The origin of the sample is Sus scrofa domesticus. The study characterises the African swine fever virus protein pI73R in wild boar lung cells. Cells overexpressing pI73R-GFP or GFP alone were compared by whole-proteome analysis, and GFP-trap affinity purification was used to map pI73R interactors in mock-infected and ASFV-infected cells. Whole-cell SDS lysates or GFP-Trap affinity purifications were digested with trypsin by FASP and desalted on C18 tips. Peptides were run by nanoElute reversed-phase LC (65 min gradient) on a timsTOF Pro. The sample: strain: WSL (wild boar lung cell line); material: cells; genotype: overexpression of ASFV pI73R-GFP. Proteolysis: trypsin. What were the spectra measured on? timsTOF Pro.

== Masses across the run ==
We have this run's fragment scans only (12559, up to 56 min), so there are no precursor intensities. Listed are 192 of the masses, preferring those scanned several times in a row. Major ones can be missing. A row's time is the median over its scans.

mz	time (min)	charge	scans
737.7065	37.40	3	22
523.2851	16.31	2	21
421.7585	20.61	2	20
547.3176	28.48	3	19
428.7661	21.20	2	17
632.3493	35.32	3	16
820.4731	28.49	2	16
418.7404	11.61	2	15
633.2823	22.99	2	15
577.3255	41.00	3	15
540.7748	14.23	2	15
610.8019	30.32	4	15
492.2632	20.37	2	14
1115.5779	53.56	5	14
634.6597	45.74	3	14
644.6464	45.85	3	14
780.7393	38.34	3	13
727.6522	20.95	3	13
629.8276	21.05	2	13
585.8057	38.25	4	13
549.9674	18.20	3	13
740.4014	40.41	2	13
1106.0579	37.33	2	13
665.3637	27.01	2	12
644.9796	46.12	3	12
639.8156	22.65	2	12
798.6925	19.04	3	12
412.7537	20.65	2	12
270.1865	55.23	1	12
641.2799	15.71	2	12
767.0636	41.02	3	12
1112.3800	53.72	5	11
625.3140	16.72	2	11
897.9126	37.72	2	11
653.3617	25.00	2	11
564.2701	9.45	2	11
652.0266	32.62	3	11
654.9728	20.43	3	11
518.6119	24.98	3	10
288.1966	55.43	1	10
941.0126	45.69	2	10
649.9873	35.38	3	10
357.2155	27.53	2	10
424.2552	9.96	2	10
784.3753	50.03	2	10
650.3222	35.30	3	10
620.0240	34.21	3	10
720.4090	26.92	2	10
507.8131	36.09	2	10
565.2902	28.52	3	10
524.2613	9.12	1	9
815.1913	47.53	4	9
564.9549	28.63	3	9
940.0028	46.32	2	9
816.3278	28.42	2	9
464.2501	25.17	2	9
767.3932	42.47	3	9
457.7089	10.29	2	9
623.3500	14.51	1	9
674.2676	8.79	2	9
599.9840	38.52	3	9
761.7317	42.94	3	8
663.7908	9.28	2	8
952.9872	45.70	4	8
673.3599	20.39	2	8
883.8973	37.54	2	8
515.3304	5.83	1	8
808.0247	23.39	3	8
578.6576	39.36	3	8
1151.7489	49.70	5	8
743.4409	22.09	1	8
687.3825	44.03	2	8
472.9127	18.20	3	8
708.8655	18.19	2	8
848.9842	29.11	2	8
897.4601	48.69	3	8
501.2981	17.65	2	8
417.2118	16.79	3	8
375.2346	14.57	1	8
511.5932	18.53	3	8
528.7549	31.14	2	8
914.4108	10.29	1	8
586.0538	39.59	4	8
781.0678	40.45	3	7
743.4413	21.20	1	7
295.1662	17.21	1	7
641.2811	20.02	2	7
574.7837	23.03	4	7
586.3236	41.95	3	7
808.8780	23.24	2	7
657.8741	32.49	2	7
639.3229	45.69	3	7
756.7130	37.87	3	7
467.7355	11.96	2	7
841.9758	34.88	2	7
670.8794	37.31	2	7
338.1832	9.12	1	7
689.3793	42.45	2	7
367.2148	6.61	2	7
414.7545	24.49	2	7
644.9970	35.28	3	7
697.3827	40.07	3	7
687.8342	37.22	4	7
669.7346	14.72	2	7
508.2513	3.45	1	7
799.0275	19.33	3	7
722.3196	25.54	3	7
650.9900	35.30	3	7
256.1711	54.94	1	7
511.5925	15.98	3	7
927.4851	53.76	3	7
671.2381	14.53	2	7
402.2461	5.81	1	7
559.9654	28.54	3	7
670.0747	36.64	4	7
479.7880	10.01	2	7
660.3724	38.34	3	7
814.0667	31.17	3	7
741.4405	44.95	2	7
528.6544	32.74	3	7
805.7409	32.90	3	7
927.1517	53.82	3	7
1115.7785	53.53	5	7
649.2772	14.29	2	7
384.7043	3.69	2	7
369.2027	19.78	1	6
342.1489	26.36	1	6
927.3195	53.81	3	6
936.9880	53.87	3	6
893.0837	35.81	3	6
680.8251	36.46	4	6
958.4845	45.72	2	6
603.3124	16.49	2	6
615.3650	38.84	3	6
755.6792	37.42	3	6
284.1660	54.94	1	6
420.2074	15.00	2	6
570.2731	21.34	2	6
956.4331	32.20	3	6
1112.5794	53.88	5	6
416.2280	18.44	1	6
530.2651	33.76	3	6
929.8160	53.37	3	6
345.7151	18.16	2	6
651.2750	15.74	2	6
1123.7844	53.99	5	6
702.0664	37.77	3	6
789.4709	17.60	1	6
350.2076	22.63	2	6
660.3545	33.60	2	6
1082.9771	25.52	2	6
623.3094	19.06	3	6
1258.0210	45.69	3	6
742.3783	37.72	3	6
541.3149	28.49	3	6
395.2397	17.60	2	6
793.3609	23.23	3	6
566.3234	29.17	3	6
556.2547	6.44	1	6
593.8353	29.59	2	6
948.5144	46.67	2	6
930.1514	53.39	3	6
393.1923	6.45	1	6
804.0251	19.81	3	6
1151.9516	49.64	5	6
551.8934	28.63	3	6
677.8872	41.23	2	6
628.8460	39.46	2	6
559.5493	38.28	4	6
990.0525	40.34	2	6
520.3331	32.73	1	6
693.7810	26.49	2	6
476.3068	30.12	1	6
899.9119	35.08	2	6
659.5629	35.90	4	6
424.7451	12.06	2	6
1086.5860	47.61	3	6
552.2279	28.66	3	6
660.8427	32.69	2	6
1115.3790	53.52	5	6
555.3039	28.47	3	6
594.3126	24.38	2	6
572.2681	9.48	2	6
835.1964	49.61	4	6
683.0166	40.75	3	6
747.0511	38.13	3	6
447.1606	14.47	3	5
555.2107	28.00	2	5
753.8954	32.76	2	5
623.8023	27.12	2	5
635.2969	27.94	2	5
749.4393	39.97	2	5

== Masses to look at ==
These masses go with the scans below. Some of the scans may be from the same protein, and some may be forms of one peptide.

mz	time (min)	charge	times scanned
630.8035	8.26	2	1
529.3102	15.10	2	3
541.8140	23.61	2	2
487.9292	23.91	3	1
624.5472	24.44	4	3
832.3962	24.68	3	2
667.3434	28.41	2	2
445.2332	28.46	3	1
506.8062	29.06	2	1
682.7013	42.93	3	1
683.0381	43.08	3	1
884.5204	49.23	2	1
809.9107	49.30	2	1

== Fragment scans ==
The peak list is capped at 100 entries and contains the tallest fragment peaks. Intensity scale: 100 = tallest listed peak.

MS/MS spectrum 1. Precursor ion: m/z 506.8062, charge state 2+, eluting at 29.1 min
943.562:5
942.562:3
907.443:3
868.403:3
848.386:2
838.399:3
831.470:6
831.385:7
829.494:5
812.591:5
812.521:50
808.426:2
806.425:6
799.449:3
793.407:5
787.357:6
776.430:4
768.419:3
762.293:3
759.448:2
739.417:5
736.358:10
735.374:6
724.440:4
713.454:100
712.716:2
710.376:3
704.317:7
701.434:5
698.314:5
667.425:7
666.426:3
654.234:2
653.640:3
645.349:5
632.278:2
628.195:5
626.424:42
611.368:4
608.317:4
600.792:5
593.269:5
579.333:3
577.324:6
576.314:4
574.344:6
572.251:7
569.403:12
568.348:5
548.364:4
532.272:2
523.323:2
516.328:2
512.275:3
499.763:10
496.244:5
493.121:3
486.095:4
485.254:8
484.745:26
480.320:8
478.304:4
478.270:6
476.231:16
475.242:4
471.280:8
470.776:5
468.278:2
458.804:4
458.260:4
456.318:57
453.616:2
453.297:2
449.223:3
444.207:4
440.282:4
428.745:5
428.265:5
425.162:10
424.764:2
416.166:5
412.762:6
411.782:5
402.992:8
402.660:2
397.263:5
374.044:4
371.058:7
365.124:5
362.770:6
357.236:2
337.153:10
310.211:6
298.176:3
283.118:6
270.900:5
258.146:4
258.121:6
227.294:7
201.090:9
Ion assignments:
m/z 456.318: y4
m/z 569.403: y5 +L
m/z 626.424: y6 +G
m/z 713.454: y7 +S
m/z 357.236: y7++
m/z 812.521: y8 +V
m/z 471.280: y9++ +E
m/z 201.090: b2 +AE
m/z 444.207: b5 +VSG
m/z 258.146: int. SGL
m/z 310.211: int. PLV
Proposed peptides:
1) AEVSGLPLVK - secure
Source protein: La-related protein 7 (A0A480S5B2)

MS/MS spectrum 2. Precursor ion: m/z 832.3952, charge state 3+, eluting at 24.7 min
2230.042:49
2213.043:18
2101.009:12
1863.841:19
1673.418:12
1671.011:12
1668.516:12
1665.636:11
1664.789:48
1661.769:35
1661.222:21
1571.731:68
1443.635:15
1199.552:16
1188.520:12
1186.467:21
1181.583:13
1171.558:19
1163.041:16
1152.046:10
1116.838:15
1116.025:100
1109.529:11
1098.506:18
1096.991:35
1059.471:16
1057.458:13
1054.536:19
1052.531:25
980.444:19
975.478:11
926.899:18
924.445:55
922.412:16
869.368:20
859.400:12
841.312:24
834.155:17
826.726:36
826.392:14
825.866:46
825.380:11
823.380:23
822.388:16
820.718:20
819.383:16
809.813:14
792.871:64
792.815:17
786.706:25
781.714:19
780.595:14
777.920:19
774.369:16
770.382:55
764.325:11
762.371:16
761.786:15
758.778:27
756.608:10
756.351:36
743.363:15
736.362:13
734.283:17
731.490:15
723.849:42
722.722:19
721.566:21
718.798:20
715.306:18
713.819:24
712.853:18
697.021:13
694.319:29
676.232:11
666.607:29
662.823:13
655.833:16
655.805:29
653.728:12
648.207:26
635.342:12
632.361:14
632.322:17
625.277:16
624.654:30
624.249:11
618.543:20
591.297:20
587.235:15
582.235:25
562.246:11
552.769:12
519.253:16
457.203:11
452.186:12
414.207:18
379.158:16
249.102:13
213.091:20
Ion assignments:
m/z 519.253: y4
m/z 924.445: y7 +YEI
m/z 1052.531: y8 +K
m/z 1181.583: y9 +E
m/z 591.297: y9++
m/z 770.382: y12++ +TEK
m/z 2101.009: y17
m/z 2230.042: y18 +E
m/z 786.706: y19+++ +Q
m/z 452.186: b4
m/z 694.319: b6 +EI
m/z 1057.458: b9 +FDT
m/z 1443.635: b12 +EKE
m/z 1571.731: b13 +K
m/z 1863.841: b15 +YE
m/z 1096.991: b18++ +ISE
m/z 414.207: y3-H2O
m/z 743.363: y6-H2O
m/z 819.383: y13-NH3++
m/z 2213.043: y18-NH3
m/z 249.102: b2-NH3
m/z 823.380: b7-H2O
m/z 713.819: b12-NH3++
m/z 859.400: b14-NH3++
m/z 980.444: b16-NH3++
m/z 1152.046: b19-H2O++
m/z 826.392: precursor-H2O+++
m/z 826.726: precursor-NH3+++
Proposed peptides:
1) HQEGEIFDTEKEKYEISEQR - secure
Source protein: Large ribosomal subunit protein eL6 (RPL6, Q2YGT9)

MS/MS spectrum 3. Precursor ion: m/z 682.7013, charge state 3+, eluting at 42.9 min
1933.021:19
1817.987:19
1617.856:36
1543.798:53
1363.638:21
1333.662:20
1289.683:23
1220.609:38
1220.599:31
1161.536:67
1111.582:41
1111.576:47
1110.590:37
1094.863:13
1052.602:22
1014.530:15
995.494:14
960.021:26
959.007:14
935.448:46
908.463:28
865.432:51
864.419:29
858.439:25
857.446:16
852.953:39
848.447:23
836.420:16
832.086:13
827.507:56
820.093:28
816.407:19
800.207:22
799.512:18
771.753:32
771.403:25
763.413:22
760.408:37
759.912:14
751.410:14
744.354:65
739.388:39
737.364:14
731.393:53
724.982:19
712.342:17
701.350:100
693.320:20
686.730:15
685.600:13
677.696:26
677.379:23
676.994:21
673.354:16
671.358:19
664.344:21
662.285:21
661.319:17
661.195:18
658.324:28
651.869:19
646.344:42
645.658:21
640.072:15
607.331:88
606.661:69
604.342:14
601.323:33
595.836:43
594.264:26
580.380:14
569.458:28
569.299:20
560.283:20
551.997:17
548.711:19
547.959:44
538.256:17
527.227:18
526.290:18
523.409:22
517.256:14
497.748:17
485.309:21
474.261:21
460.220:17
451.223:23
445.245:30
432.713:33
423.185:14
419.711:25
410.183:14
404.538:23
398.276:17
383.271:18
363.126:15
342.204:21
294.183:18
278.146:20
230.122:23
Ion assignments:
m/z 294.183: y2 +FK
m/z 744.354: y6
m/z 857.446: y7 +L
m/z 497.748: y8++ +H
m/z 1220.599: y10 +PE
m/z 1333.662: y11 +I
m/z 731.393: y12++ +K
m/z 1617.856: y14 +GV
m/z 852.953: y15++ +S
m/z 1817.987: y16 +I
m/z 1933.021: y17 +D
m/z 342.204: b3 +IDI
m/z 1052.602: b10
m/z 651.869: b12++ +HL
m/z 759.912: b14++ +TD
m/z 1543.798: y13-NH3
m/z 751.410: b14-NH3++
Proposed peptides:
1) IDISGVKIPEHLTDAYFK - secure
Source protein: Large ribosomal subunit protein eL6 (RPL6, Q2YGT9)
Likely interfering peptide: RHPYFYAPELLYYANK/3 at m/z 682.34, with y5 658.324, b5 701.350, y6 771.403, b6 864.419, y9 1110.590

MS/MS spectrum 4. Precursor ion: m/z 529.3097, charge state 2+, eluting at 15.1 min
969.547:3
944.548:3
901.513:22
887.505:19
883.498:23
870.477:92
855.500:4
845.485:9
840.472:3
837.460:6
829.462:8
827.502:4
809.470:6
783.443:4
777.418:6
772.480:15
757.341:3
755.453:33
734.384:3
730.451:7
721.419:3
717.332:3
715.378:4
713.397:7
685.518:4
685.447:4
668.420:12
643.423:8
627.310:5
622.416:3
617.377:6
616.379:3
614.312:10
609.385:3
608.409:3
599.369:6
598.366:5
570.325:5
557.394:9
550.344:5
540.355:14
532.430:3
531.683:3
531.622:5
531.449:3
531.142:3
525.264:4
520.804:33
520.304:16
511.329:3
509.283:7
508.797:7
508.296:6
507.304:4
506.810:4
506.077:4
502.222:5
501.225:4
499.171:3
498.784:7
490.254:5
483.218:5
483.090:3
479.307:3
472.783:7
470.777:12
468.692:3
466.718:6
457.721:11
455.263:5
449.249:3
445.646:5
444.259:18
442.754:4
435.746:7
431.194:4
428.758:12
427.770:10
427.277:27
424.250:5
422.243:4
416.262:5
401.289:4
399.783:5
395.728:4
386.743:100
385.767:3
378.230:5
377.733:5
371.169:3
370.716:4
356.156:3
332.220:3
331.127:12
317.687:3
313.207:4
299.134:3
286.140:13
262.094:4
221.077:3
Ion assignments:
m/z 557.394: y4
m/z 685.447: y5 +Q
m/z 772.480: y6 +S
m/z 386.743: y6++
m/z 887.505: y7 +D
m/z 444.259: y7++
m/z 286.140: b3 +AVD
m/z 501.225: b5 +SQ
m/z 614.312: b6 +I
m/z 883.498: b8 +LR
m/z 313.207: y2-H2O
m/z 427.277: y3-NH3
m/z 668.420: y5-NH3
m/z 755.453: y6-NH3
m/z 377.733: y6-H2O++
m/z 378.230: y6-NH3++
m/z 870.477: y7-NH3
m/z 435.746: y7-NH3++
m/z 969.547: y8-NH3
m/z 483.218: b5-H2O
m/z 855.500: a8
m/z 520.304: precursor-H2O++
m/z 331.127: int. DSQ
Proposed peptides:
1) AVDSQILRR - secure
Source protein: Large ribosomal subunit protein eL6 (RPL6, Q2YGT9)

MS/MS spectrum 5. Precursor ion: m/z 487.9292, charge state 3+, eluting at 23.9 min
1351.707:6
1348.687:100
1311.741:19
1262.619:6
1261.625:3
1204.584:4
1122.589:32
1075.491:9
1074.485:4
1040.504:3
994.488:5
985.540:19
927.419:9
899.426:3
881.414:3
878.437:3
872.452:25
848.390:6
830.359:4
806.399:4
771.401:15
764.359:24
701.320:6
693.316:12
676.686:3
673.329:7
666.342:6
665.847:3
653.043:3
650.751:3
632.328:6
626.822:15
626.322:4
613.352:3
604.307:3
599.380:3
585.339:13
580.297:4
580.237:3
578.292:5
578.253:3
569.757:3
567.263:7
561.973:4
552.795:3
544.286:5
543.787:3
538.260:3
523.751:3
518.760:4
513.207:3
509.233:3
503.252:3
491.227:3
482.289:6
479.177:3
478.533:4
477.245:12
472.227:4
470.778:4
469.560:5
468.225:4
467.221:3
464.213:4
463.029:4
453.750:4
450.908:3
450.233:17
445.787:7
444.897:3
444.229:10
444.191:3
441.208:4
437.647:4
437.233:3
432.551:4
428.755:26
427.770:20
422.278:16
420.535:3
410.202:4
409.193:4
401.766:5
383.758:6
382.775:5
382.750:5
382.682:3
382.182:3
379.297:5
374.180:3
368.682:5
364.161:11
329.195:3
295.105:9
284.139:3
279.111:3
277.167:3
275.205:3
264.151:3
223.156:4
Ion assignments:
m/z 275.205: y2 +KK
m/z 422.278: y3 +F
m/z 585.339: y4 +Y
m/z 771.401: y6 +DA
m/z 872.452: y7 +T
m/z 985.540: y8 +L
m/z 1122.589: y9 +H
m/z 626.322: y10++ +E
m/z 1348.687: y11 +P
m/z 450.233: y11+++
m/z 477.245: b4
m/z 806.399: b7 +LTD
m/z 1040.504: b9 +AY
m/z 552.795: y9-H2O++
m/z 665.847: y11-H2O++
m/z 666.342: y11-NH3++
m/z 364.161: int. PEH
m/z 467.221: int. HLTD
m/z 578.292: int. PEHLT
m/z 693.316: int. PEHLTD
Proposed peptides:
1) IPEHLTDAYFKK - secure
Source protein: Large ribosomal subunit protein eL6 (RPL6, Q2YGT9)

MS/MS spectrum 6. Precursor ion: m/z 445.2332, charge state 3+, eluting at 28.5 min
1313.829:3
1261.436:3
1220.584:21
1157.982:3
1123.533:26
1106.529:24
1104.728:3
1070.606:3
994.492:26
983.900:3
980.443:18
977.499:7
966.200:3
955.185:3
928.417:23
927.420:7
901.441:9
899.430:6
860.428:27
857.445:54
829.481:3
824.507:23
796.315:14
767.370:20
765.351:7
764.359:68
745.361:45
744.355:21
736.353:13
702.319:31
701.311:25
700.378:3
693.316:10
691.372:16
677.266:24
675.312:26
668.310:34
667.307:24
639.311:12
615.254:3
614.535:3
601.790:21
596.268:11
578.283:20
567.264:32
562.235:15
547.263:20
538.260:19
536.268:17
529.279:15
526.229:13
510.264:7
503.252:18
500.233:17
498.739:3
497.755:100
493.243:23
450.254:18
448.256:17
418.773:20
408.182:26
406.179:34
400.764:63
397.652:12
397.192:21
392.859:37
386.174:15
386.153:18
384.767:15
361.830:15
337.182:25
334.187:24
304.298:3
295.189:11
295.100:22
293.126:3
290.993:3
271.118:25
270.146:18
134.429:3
Against scan 5, this peptide measures about 128.09 Da lighter. Shifted by that mass: scan 5's y7 to 744.355 (y6 here), y8 to 857.445 (y7 here), y9 to 994.492 (y8 here), y11 to 1220.584 (y10 here).
Ion assignments:
m/z 744.355: y6
m/z 857.445: y7 +L
m/z 994.492: y8 +H
m/z 497.755: y8++
m/z 1123.533: y9 +E
m/z 1220.584: y10 +P
m/z 691.372: b6
m/z 510.264: y4-H2O
m/z 601.790: y10-H2O++
m/z 337.182: b6-H2O++
m/z 693.316: int. PEHLTD
Proposed peptides:
1) IPEHLTDAYFK - probable
Source protein: Large ribosomal subunit protein eL6 (RPL6, Q2YGT9)

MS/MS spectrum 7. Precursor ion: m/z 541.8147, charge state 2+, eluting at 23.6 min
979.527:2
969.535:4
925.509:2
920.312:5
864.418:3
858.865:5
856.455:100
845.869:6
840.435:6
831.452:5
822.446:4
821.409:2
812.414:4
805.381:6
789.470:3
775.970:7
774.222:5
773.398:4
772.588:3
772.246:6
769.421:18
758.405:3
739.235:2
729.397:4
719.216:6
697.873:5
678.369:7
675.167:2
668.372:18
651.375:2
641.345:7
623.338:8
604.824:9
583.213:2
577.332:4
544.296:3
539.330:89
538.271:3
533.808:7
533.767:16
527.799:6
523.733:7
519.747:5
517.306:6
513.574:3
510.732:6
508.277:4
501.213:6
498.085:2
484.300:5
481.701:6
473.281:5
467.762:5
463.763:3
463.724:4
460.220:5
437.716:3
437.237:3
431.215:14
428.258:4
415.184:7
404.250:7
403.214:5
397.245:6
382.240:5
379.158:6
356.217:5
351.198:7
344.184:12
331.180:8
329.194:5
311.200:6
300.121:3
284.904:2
Ion assignments:
m/z 329.194: y3 +PGR
m/z 539.330: y5 +PL
m/z 668.372: y6 +E
m/z 769.421: y7 +T
m/z 856.455: y8 +S
m/z 969.535: y9 +L
m/z 544.296: b5
m/z 641.345: b6 +P
m/z 397.245: b4-H2O
m/z 623.338: b6-H2O
m/z 415.184: int. STEP
m/z 431.215: int. LSTE
m/z 437.237: int. EPLP
Proposed peptides:
1) ILSTEPLPGR - secure
Source protein: La-related protein 7 (A0A480S5B2)

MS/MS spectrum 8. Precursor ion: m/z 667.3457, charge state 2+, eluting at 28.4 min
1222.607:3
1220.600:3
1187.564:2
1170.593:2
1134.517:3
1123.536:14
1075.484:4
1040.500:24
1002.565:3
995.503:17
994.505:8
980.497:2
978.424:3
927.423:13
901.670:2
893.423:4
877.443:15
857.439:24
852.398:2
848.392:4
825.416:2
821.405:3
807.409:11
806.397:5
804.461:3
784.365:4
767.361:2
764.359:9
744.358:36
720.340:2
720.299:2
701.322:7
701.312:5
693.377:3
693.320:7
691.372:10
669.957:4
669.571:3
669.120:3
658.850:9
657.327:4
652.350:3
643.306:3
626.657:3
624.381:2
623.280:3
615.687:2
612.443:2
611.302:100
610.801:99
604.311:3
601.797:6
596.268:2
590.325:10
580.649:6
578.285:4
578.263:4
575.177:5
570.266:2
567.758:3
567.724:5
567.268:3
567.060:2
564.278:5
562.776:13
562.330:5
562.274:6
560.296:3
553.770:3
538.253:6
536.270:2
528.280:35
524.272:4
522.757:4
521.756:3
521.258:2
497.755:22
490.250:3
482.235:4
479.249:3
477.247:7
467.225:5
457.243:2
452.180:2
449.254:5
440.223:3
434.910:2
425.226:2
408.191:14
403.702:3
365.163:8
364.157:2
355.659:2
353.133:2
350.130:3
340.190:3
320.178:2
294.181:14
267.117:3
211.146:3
The same neutral mass as scan 6, at another charge and at about the same time. Recurring here: scan 6's b6, y6, y7, y8, y8++, y9 and y10.
Ion assignments:
m/z 294.181: y2 +FK
m/z 457.243: y3 +Y
m/z 528.280: y4 +A
m/z 643.306: y5 +D
m/z 744.358: y6 +T
m/z 857.439: y7 +L
m/z 994.505: y8 +H
m/z 497.755: y8++
m/z 1123.536: y9 +E
m/z 562.274: y9++
m/z 1220.600: y10 +P
m/z 610.801: y10++
m/z 211.146: b2 +IP
m/z 340.190: b3 +E
m/z 477.247: b4 +H
m/z 590.325: b5 +L
m/z 691.372: b6 +T
m/z 806.397: b7 +D
m/z 403.702: b7++
m/z 877.443: b8 +A
m/z 1040.500: b9 +Y
m/z 1187.564: b10 +F
m/z 440.223: y3-NH3
m/z 553.770: y9-NH3++
m/z 601.797: y10-H2O++
m/z 562.330: a5
m/z 467.225: int. HLTD
m/z 693.320: int. PEHLTD
m/z 611.302: y10++ isotope
Proposed peptides:
1) IPEHLTDAYFK - secure
Source protein: Large ribosomal subunit protein eL6 (RPL6, Q2YGT9)

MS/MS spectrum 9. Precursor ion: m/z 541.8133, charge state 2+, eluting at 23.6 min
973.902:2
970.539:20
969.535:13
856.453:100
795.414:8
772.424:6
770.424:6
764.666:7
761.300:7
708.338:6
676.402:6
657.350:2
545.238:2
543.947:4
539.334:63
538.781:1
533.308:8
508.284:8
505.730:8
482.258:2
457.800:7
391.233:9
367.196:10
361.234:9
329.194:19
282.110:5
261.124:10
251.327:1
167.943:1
Same precursor as scan 7 and at about the same time. Shared peaks include scan 7's y3, y5, y8 and y9.
Ion assignments:
m/z 329.194: y3 +PGR
m/z 539.334: y5 +PL
m/z 856.453: y8 +STE
m/z 969.535: y9 +L
m/z 533.308: precursor-NH3++
Proposed peptides:
1) ILSTEPLPGR - probable
Source protein: La-related protein 7 (A0A480S5B2)

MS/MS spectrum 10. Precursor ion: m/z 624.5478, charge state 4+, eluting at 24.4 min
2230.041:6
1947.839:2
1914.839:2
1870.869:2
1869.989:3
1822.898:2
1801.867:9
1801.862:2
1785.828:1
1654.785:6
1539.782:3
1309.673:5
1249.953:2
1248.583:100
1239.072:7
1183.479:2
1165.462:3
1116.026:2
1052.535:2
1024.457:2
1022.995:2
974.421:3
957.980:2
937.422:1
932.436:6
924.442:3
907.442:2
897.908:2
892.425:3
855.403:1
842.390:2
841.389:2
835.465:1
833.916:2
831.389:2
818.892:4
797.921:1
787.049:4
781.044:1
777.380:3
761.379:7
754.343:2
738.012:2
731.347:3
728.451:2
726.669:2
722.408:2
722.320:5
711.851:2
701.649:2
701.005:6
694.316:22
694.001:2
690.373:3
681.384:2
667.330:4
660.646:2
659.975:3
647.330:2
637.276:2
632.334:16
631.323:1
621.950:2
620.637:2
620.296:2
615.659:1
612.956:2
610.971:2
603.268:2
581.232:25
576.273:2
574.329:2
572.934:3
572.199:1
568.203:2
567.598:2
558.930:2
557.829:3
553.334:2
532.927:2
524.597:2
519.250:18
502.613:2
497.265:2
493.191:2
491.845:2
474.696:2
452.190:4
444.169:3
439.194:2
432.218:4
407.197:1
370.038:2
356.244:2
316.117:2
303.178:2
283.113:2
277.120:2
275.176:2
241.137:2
Same neutral mass as scan 2, at another charge and at about the same time. Shared peaks include scan 2's b4, b6, y4, y7, y8 and y18.
Ion assignments:
m/z 303.178: y2 +QR
m/z 432.218: y3 +E
m/z 519.250: y4 +S
m/z 632.334: y5 +I
m/z 761.379: y6 +E
m/z 924.442: y7 +Y
m/z 1052.535: y8 +K
m/z 1309.673: y10 +KE
m/z 1539.782: y12 +TE
m/z 1654.785: y13 +D
m/z 1801.862: y14 +F
m/z 957.980: y15++ +I
m/z 701.005: y17+++ +GE
m/z 2230.041: y18 +E
m/z 452.190: b4
m/z 581.232: b5 +E
m/z 694.316: b6 +I
m/z 841.389: b7 +F
m/z 722.320: b12++
m/z 932.436: b15++ +KYE
m/z 621.950: b15+++
m/z 818.892: y13-H2O++
m/z 892.425: y14-H2O++
m/z 620.296: precursor-NH3++++
m/z 444.169: int. QEGE
m/z 493.191: int. FDTE
Proposed peptides:
1) HQEGEIFDTEKEKYEISEQR - secure
Source protein: Large ribosomal subunit protein eL6 (RPL6, Q2YGT9)

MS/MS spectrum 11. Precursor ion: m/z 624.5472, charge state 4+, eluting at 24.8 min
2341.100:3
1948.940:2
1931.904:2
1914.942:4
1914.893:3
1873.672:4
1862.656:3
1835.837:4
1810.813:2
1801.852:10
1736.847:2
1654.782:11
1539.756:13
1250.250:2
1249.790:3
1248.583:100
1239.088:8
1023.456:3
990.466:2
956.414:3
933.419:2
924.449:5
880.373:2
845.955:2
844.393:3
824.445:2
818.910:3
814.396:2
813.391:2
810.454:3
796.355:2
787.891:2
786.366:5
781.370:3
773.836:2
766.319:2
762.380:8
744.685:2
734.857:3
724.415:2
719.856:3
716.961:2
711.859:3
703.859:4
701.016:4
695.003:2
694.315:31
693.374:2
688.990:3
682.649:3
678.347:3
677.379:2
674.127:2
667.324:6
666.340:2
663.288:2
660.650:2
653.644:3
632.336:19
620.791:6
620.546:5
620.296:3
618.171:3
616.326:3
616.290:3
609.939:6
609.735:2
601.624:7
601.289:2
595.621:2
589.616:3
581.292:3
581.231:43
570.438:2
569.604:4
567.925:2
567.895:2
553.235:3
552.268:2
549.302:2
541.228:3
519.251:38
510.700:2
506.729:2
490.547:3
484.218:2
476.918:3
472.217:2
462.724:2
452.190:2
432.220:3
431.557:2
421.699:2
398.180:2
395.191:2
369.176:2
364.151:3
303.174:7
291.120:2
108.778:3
Same precursor as scan 10 and at about the same time. The peaks in common include that scan's y3, y4, y5, y7, y12, y13, y14 and y17+++.
Ion assignments:
m/z 303.174: y2 +QR
m/z 432.220: y3 +E
m/z 519.251: y4 +S
m/z 632.336: y5 +I
m/z 924.449: y7 +YE
m/z 462.724: y7++
m/z 719.856: y11++
m/z 1539.756: y12 +T
m/z 1654.782: y13 +D
m/z 552.268: y13+++
m/z 1801.852: y14 +F
m/z 601.289: y14+++
m/z 1914.942: y15 +I
m/z 701.016: y17+++ +GE
m/z 452.190: b4
m/z 581.231: b5 +E
m/z 291.120: b5++
m/z 694.315: b6 +I
m/z 956.414: b8 +FD
m/z 786.366: b13++
m/z 818.910: y13-H2O++
m/z 2341.100: y19-NH3
m/z 1023.456: b17-H2O++
m/z 553.235: a5
m/z 620.296: precursor-NH3++++
m/z 364.151: int. FDT
m/z 549.302: int. KEKY
m/z 620.546: precursor-NH3++++ isotope
m/z 620.791: precursor-NH3++++ 2nd isotope
Proposed peptides:
1) HQEGEIFDTEKEKYEISEQR - secure
Source protein: Large ribosomal subunit protein eL6 (RPL6, Q2YGT9)

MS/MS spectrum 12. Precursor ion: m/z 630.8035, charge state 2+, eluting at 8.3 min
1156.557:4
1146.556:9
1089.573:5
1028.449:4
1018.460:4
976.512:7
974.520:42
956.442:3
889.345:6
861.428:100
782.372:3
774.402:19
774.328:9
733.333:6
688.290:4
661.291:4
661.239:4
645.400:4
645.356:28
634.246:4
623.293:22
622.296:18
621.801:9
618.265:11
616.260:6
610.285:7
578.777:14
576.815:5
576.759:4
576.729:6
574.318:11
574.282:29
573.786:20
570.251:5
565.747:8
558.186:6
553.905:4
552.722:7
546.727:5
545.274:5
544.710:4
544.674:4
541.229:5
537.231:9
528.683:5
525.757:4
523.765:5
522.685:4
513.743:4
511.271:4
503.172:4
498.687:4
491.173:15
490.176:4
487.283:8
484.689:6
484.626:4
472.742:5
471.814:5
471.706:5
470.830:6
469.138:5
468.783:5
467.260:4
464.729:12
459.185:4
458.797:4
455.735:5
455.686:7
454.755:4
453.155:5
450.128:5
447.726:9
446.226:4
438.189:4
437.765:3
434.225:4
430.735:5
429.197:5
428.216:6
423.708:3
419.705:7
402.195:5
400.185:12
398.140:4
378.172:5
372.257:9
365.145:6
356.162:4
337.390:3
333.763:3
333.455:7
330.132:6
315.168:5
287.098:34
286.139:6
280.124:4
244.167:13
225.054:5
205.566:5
Ion assignments:
m/z 244.167: y2 +PK
m/z 372.257: y3 +K
m/z 487.283: y4 +D
m/z 574.318: y5 +S
m/z 645.356: y6 +A
m/z 774.402: y7 +E
m/z 861.428: y8 +S
m/z 974.520: y9 +I
m/z 545.274: y10++ +D
m/z 1146.556: y11 +G
m/z 573.786: y11++
m/z 287.098: b3 +NGD
m/z 400.185: b4 +I
m/z 616.260: b6 +SE
m/z 774.328: b8 +AS
m/z 889.345: b9 +D
m/z 621.801: precursor-H2O++
m/z 622.296: precursor-NH3++
m/z 286.139: int. GDI
m/z 402.195: int. ASDK
m/z 428.216: int. SDKP
Proposed peptides:
1) NGDISEASDKPK - secure
Source protein: Tudor domain-containing protein (A0A8D1RIV8)

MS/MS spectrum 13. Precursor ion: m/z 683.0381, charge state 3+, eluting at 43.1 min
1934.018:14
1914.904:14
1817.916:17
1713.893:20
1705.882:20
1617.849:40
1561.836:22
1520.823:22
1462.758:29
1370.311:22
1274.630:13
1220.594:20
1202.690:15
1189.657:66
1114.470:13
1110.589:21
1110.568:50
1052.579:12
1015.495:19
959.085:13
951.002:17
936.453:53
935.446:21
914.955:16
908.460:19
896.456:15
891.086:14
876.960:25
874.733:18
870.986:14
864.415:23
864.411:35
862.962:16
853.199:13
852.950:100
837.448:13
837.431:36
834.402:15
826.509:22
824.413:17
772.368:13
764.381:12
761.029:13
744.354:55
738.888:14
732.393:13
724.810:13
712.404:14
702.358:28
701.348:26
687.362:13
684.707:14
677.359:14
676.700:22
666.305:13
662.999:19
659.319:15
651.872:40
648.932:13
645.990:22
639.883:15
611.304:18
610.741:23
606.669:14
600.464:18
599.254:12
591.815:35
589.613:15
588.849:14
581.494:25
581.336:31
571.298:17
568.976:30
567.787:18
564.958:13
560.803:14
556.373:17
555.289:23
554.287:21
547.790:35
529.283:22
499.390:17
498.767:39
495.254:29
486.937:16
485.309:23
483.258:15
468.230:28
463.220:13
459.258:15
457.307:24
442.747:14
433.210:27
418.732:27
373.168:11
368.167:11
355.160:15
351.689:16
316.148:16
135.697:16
Ion assignments:
m/z 744.354: y6
m/z 1220.594: y10
m/z 1617.849: y14
m/z 852.950: y15++ +S
m/z 826.509: b8
m/z 1189.657: b11 +PEH
m/z 651.872: b12++ +L
m/z 876.960: b16++
m/z 676.700: precursor-H2O+++
Proposed peptides:
1) IDISGVKIPEHLTDAYFK via the M+1 peak - outside chance
Source protein: Large ribosomal subunit protein eL6 (RPL6, Q2YGT9), if the peptide is right

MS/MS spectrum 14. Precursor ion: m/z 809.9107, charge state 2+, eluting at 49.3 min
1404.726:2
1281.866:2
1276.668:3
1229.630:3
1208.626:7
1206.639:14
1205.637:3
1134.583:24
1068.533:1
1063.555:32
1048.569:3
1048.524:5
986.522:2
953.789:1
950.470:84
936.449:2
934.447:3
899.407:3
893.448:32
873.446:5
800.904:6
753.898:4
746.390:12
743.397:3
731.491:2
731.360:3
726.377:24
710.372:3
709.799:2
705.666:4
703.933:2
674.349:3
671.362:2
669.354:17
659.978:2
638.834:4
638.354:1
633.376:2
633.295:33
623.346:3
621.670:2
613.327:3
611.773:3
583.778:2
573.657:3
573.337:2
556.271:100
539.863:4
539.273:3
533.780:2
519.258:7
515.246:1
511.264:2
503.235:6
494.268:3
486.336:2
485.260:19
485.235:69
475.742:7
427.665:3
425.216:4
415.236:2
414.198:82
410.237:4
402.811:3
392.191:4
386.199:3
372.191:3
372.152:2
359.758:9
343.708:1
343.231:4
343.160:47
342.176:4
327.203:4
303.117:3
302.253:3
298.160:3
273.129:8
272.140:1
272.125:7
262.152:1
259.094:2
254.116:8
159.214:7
Ion assignments:
m/z 262.152: y2 +SR
m/z 519.258: y4 +QE
m/z 633.295: y5 +N
m/z 746.390: y6 +L
m/z 893.448: y7 +F
m/z 950.470: y8 +G
m/z 475.742: y8++
m/z 1063.555: y9 +L
m/z 1134.583: y10 +A
m/z 1205.637: y11 +A
m/z 1276.668: y12 +A
m/z 638.834: y12++
m/z 674.349: y13++ +A
m/z 1404.726: y14 +G
m/z 272.125: b3 +[Acetyl]-ATG
m/z 343.160: b4 +A
m/z 414.198: b5 +A
m/z 485.235: b6 +A
m/z 556.271: b7 +A
m/z 669.354: b8 +L
m/z 726.377: b9 +G
m/z 873.446: b10 +F
m/z 986.522: b11 +L
m/z 254.116: b3-H2O
m/z 800.904: precursor-H2O++
m/z 327.203: int. AAAL
m/z 372.152: int. NQE
Proposed peptides:
1) [Acetyl]-ATGAAAALGFLNQESR - secure
Source protein: Nucleoplasmin-3 (NPM3, A0A8D1HBC5)

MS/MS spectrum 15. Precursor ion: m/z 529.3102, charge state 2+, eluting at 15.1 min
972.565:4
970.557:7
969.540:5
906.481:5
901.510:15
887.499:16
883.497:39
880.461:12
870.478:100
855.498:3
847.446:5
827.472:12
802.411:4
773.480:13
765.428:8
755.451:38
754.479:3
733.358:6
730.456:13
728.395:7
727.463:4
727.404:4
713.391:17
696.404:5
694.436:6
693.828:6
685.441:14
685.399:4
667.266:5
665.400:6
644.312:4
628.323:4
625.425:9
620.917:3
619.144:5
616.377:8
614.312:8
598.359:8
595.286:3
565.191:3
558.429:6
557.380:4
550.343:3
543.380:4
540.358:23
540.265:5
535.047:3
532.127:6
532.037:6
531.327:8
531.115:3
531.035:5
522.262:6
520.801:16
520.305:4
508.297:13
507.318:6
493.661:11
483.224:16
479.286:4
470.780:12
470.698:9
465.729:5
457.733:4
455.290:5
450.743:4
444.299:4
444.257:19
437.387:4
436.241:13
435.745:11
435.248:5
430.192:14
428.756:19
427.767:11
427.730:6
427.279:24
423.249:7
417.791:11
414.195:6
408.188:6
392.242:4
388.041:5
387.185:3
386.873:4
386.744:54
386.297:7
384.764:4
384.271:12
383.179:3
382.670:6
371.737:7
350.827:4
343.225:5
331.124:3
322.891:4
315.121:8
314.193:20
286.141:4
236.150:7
The same precursor as scan 4 and at about the same time. Shared peaks include scan 4's b3, b6, b8, y4, y5, y6++, y7 and y7++.
Ion assignments:
m/z 444.299: y3 +LRR
m/z 557.380: y4 +I
m/z 685.441: y5 +Q
m/z 343.225: y5++
m/z 386.744: y6++ +S
m/z 887.499: y7 +D
m/z 444.257: y7++
m/z 286.141: b3 +AVD
m/z 614.312: b6 +SQI
m/z 727.404: b7 +L
m/z 883.497: b8 +R
m/z 314.193: y2-NH3
m/z 427.279: y3-NH3
m/z 540.358: y4-NH3
m/z 754.479: y6-H2O
m/z 755.451: y6-NH3
m/z 870.478: y7-NH3
m/z 435.248: y7-H2O++
m/z 435.745: y7-NH3++
m/z 969.540: y8-NH3
m/z 483.224: b5-H2O
m/z 855.498: a8
m/z 520.305: precursor-H2O++
m/z 520.801: precursor-NH3++
m/z 331.124: int. DSQ
m/z 430.192: int. VDSQ
Proposed peptides:
1) AVDSQILRR - secure
Source protein: Large ribosomal subunit protein eL6 (RPL6, Q2YGT9)

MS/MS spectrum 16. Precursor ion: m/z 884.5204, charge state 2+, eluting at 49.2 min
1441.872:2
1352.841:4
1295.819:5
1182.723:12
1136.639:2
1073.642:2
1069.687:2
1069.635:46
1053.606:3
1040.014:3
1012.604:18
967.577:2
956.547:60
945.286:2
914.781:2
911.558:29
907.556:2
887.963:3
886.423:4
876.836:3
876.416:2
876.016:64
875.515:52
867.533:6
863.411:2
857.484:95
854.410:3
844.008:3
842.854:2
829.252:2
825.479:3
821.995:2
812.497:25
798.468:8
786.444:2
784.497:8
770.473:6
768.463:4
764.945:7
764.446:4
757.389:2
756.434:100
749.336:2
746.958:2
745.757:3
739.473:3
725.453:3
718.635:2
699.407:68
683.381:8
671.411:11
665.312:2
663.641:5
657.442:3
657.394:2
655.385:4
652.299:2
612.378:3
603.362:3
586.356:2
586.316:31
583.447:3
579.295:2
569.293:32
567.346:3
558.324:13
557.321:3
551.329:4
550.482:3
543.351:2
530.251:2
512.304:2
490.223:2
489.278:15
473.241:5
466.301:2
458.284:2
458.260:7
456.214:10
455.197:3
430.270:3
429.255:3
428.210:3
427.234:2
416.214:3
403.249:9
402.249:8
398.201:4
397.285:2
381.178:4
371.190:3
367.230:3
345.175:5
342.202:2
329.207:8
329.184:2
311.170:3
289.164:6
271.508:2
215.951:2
Ion assignments:
m/z 289.164: y2 +NR
m/z 402.249: y3 +L
m/z 489.278: y4 +S
m/z 756.434: y7 +GPL
m/z 857.484: y8 +T
m/z 956.547: y9 +V
m/z 1182.723: y11 +LL
m/z 1295.819: y12 +L
m/z 1352.841: y13 +G
m/z 329.184: b3 +QLS
m/z 416.214: b4 +S
m/z 473.241: b5 +G
m/z 586.316: b6 +L
m/z 699.407: b7 +L
m/z 812.497: b8 +L
m/z 911.558: b9 +V
m/z 1012.604: b10 +T
m/z 1069.635: b11 +G
m/z 311.170: b3-H2O
m/z 398.201: b4-H2O
m/z 456.214: b5-NH3
m/z 569.293: b6-NH3
m/z 558.324: a6
m/z 671.411: a7
m/z 784.497: a8
m/z 875.515: precursor-H2O++
m/z 876.016: precursor-NH3++
m/z 345.175: int. LSSG
m/z 397.285: int. GLLL
Proposed peptides:
1) QLSSGLLLVTGPLSLNR - secure
Source protein: Large ribosomal subunit protein eL6 (RPL6, Q2YGT9)

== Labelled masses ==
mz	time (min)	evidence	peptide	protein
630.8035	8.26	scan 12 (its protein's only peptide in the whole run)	NGDISEASDKPK	Tudor domain-containing protein (A0A8D1RIV8) (rests on one peptide)
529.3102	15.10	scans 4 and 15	AVDSQILRR	RPL6
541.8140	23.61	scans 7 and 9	ILSTEPLPGR	La-related protein 7 (A0A480S5B2)
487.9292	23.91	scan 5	IPEHLTDAYFKK	RPL6
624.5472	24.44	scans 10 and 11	HQEGEIFDTEKEKYEISEQR	RPL6
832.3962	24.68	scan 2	HQEGEIFDTEKEKYEISEQR	RPL6
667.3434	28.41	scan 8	IPEHLTDAYFK	RPL6
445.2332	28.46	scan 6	IPEHLTDAYFK	RPL6
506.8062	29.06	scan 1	AEVSGLPLVK	La-related protein 7 (A0A480S5B2)
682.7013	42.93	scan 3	IDISGVKIPEHLTDAYFK	RPL6
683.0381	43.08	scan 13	IDISGVKIPEHLTDAYFK via the M+1 peak (only a guess)	RPL6, if the peptide is right
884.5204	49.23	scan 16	QLSSGLLLVTGPLSLNR	RPL6
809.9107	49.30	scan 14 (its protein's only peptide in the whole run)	[Acetyl]-ATGAAAALGFLNQESR	NPM3 (rests on one peptide)

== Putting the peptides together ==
- Scans 1, 7 and 9: 2 peptides of La-related protein 7 (A0A480S5B2). These scans cover residues 283-292 and 460-469 of its 583 residues.
- Scans 2, 3, 4, 5, 6, 8, 10, 11, 15 and 16: 6 peptides of Large ribosomal subunit protein eL6 (RPL6, Q2YGT9). These scans cover residues 163-179, 197-215, 223-242 and 248-256 of its 284 residues. Scan 13 may belong here too.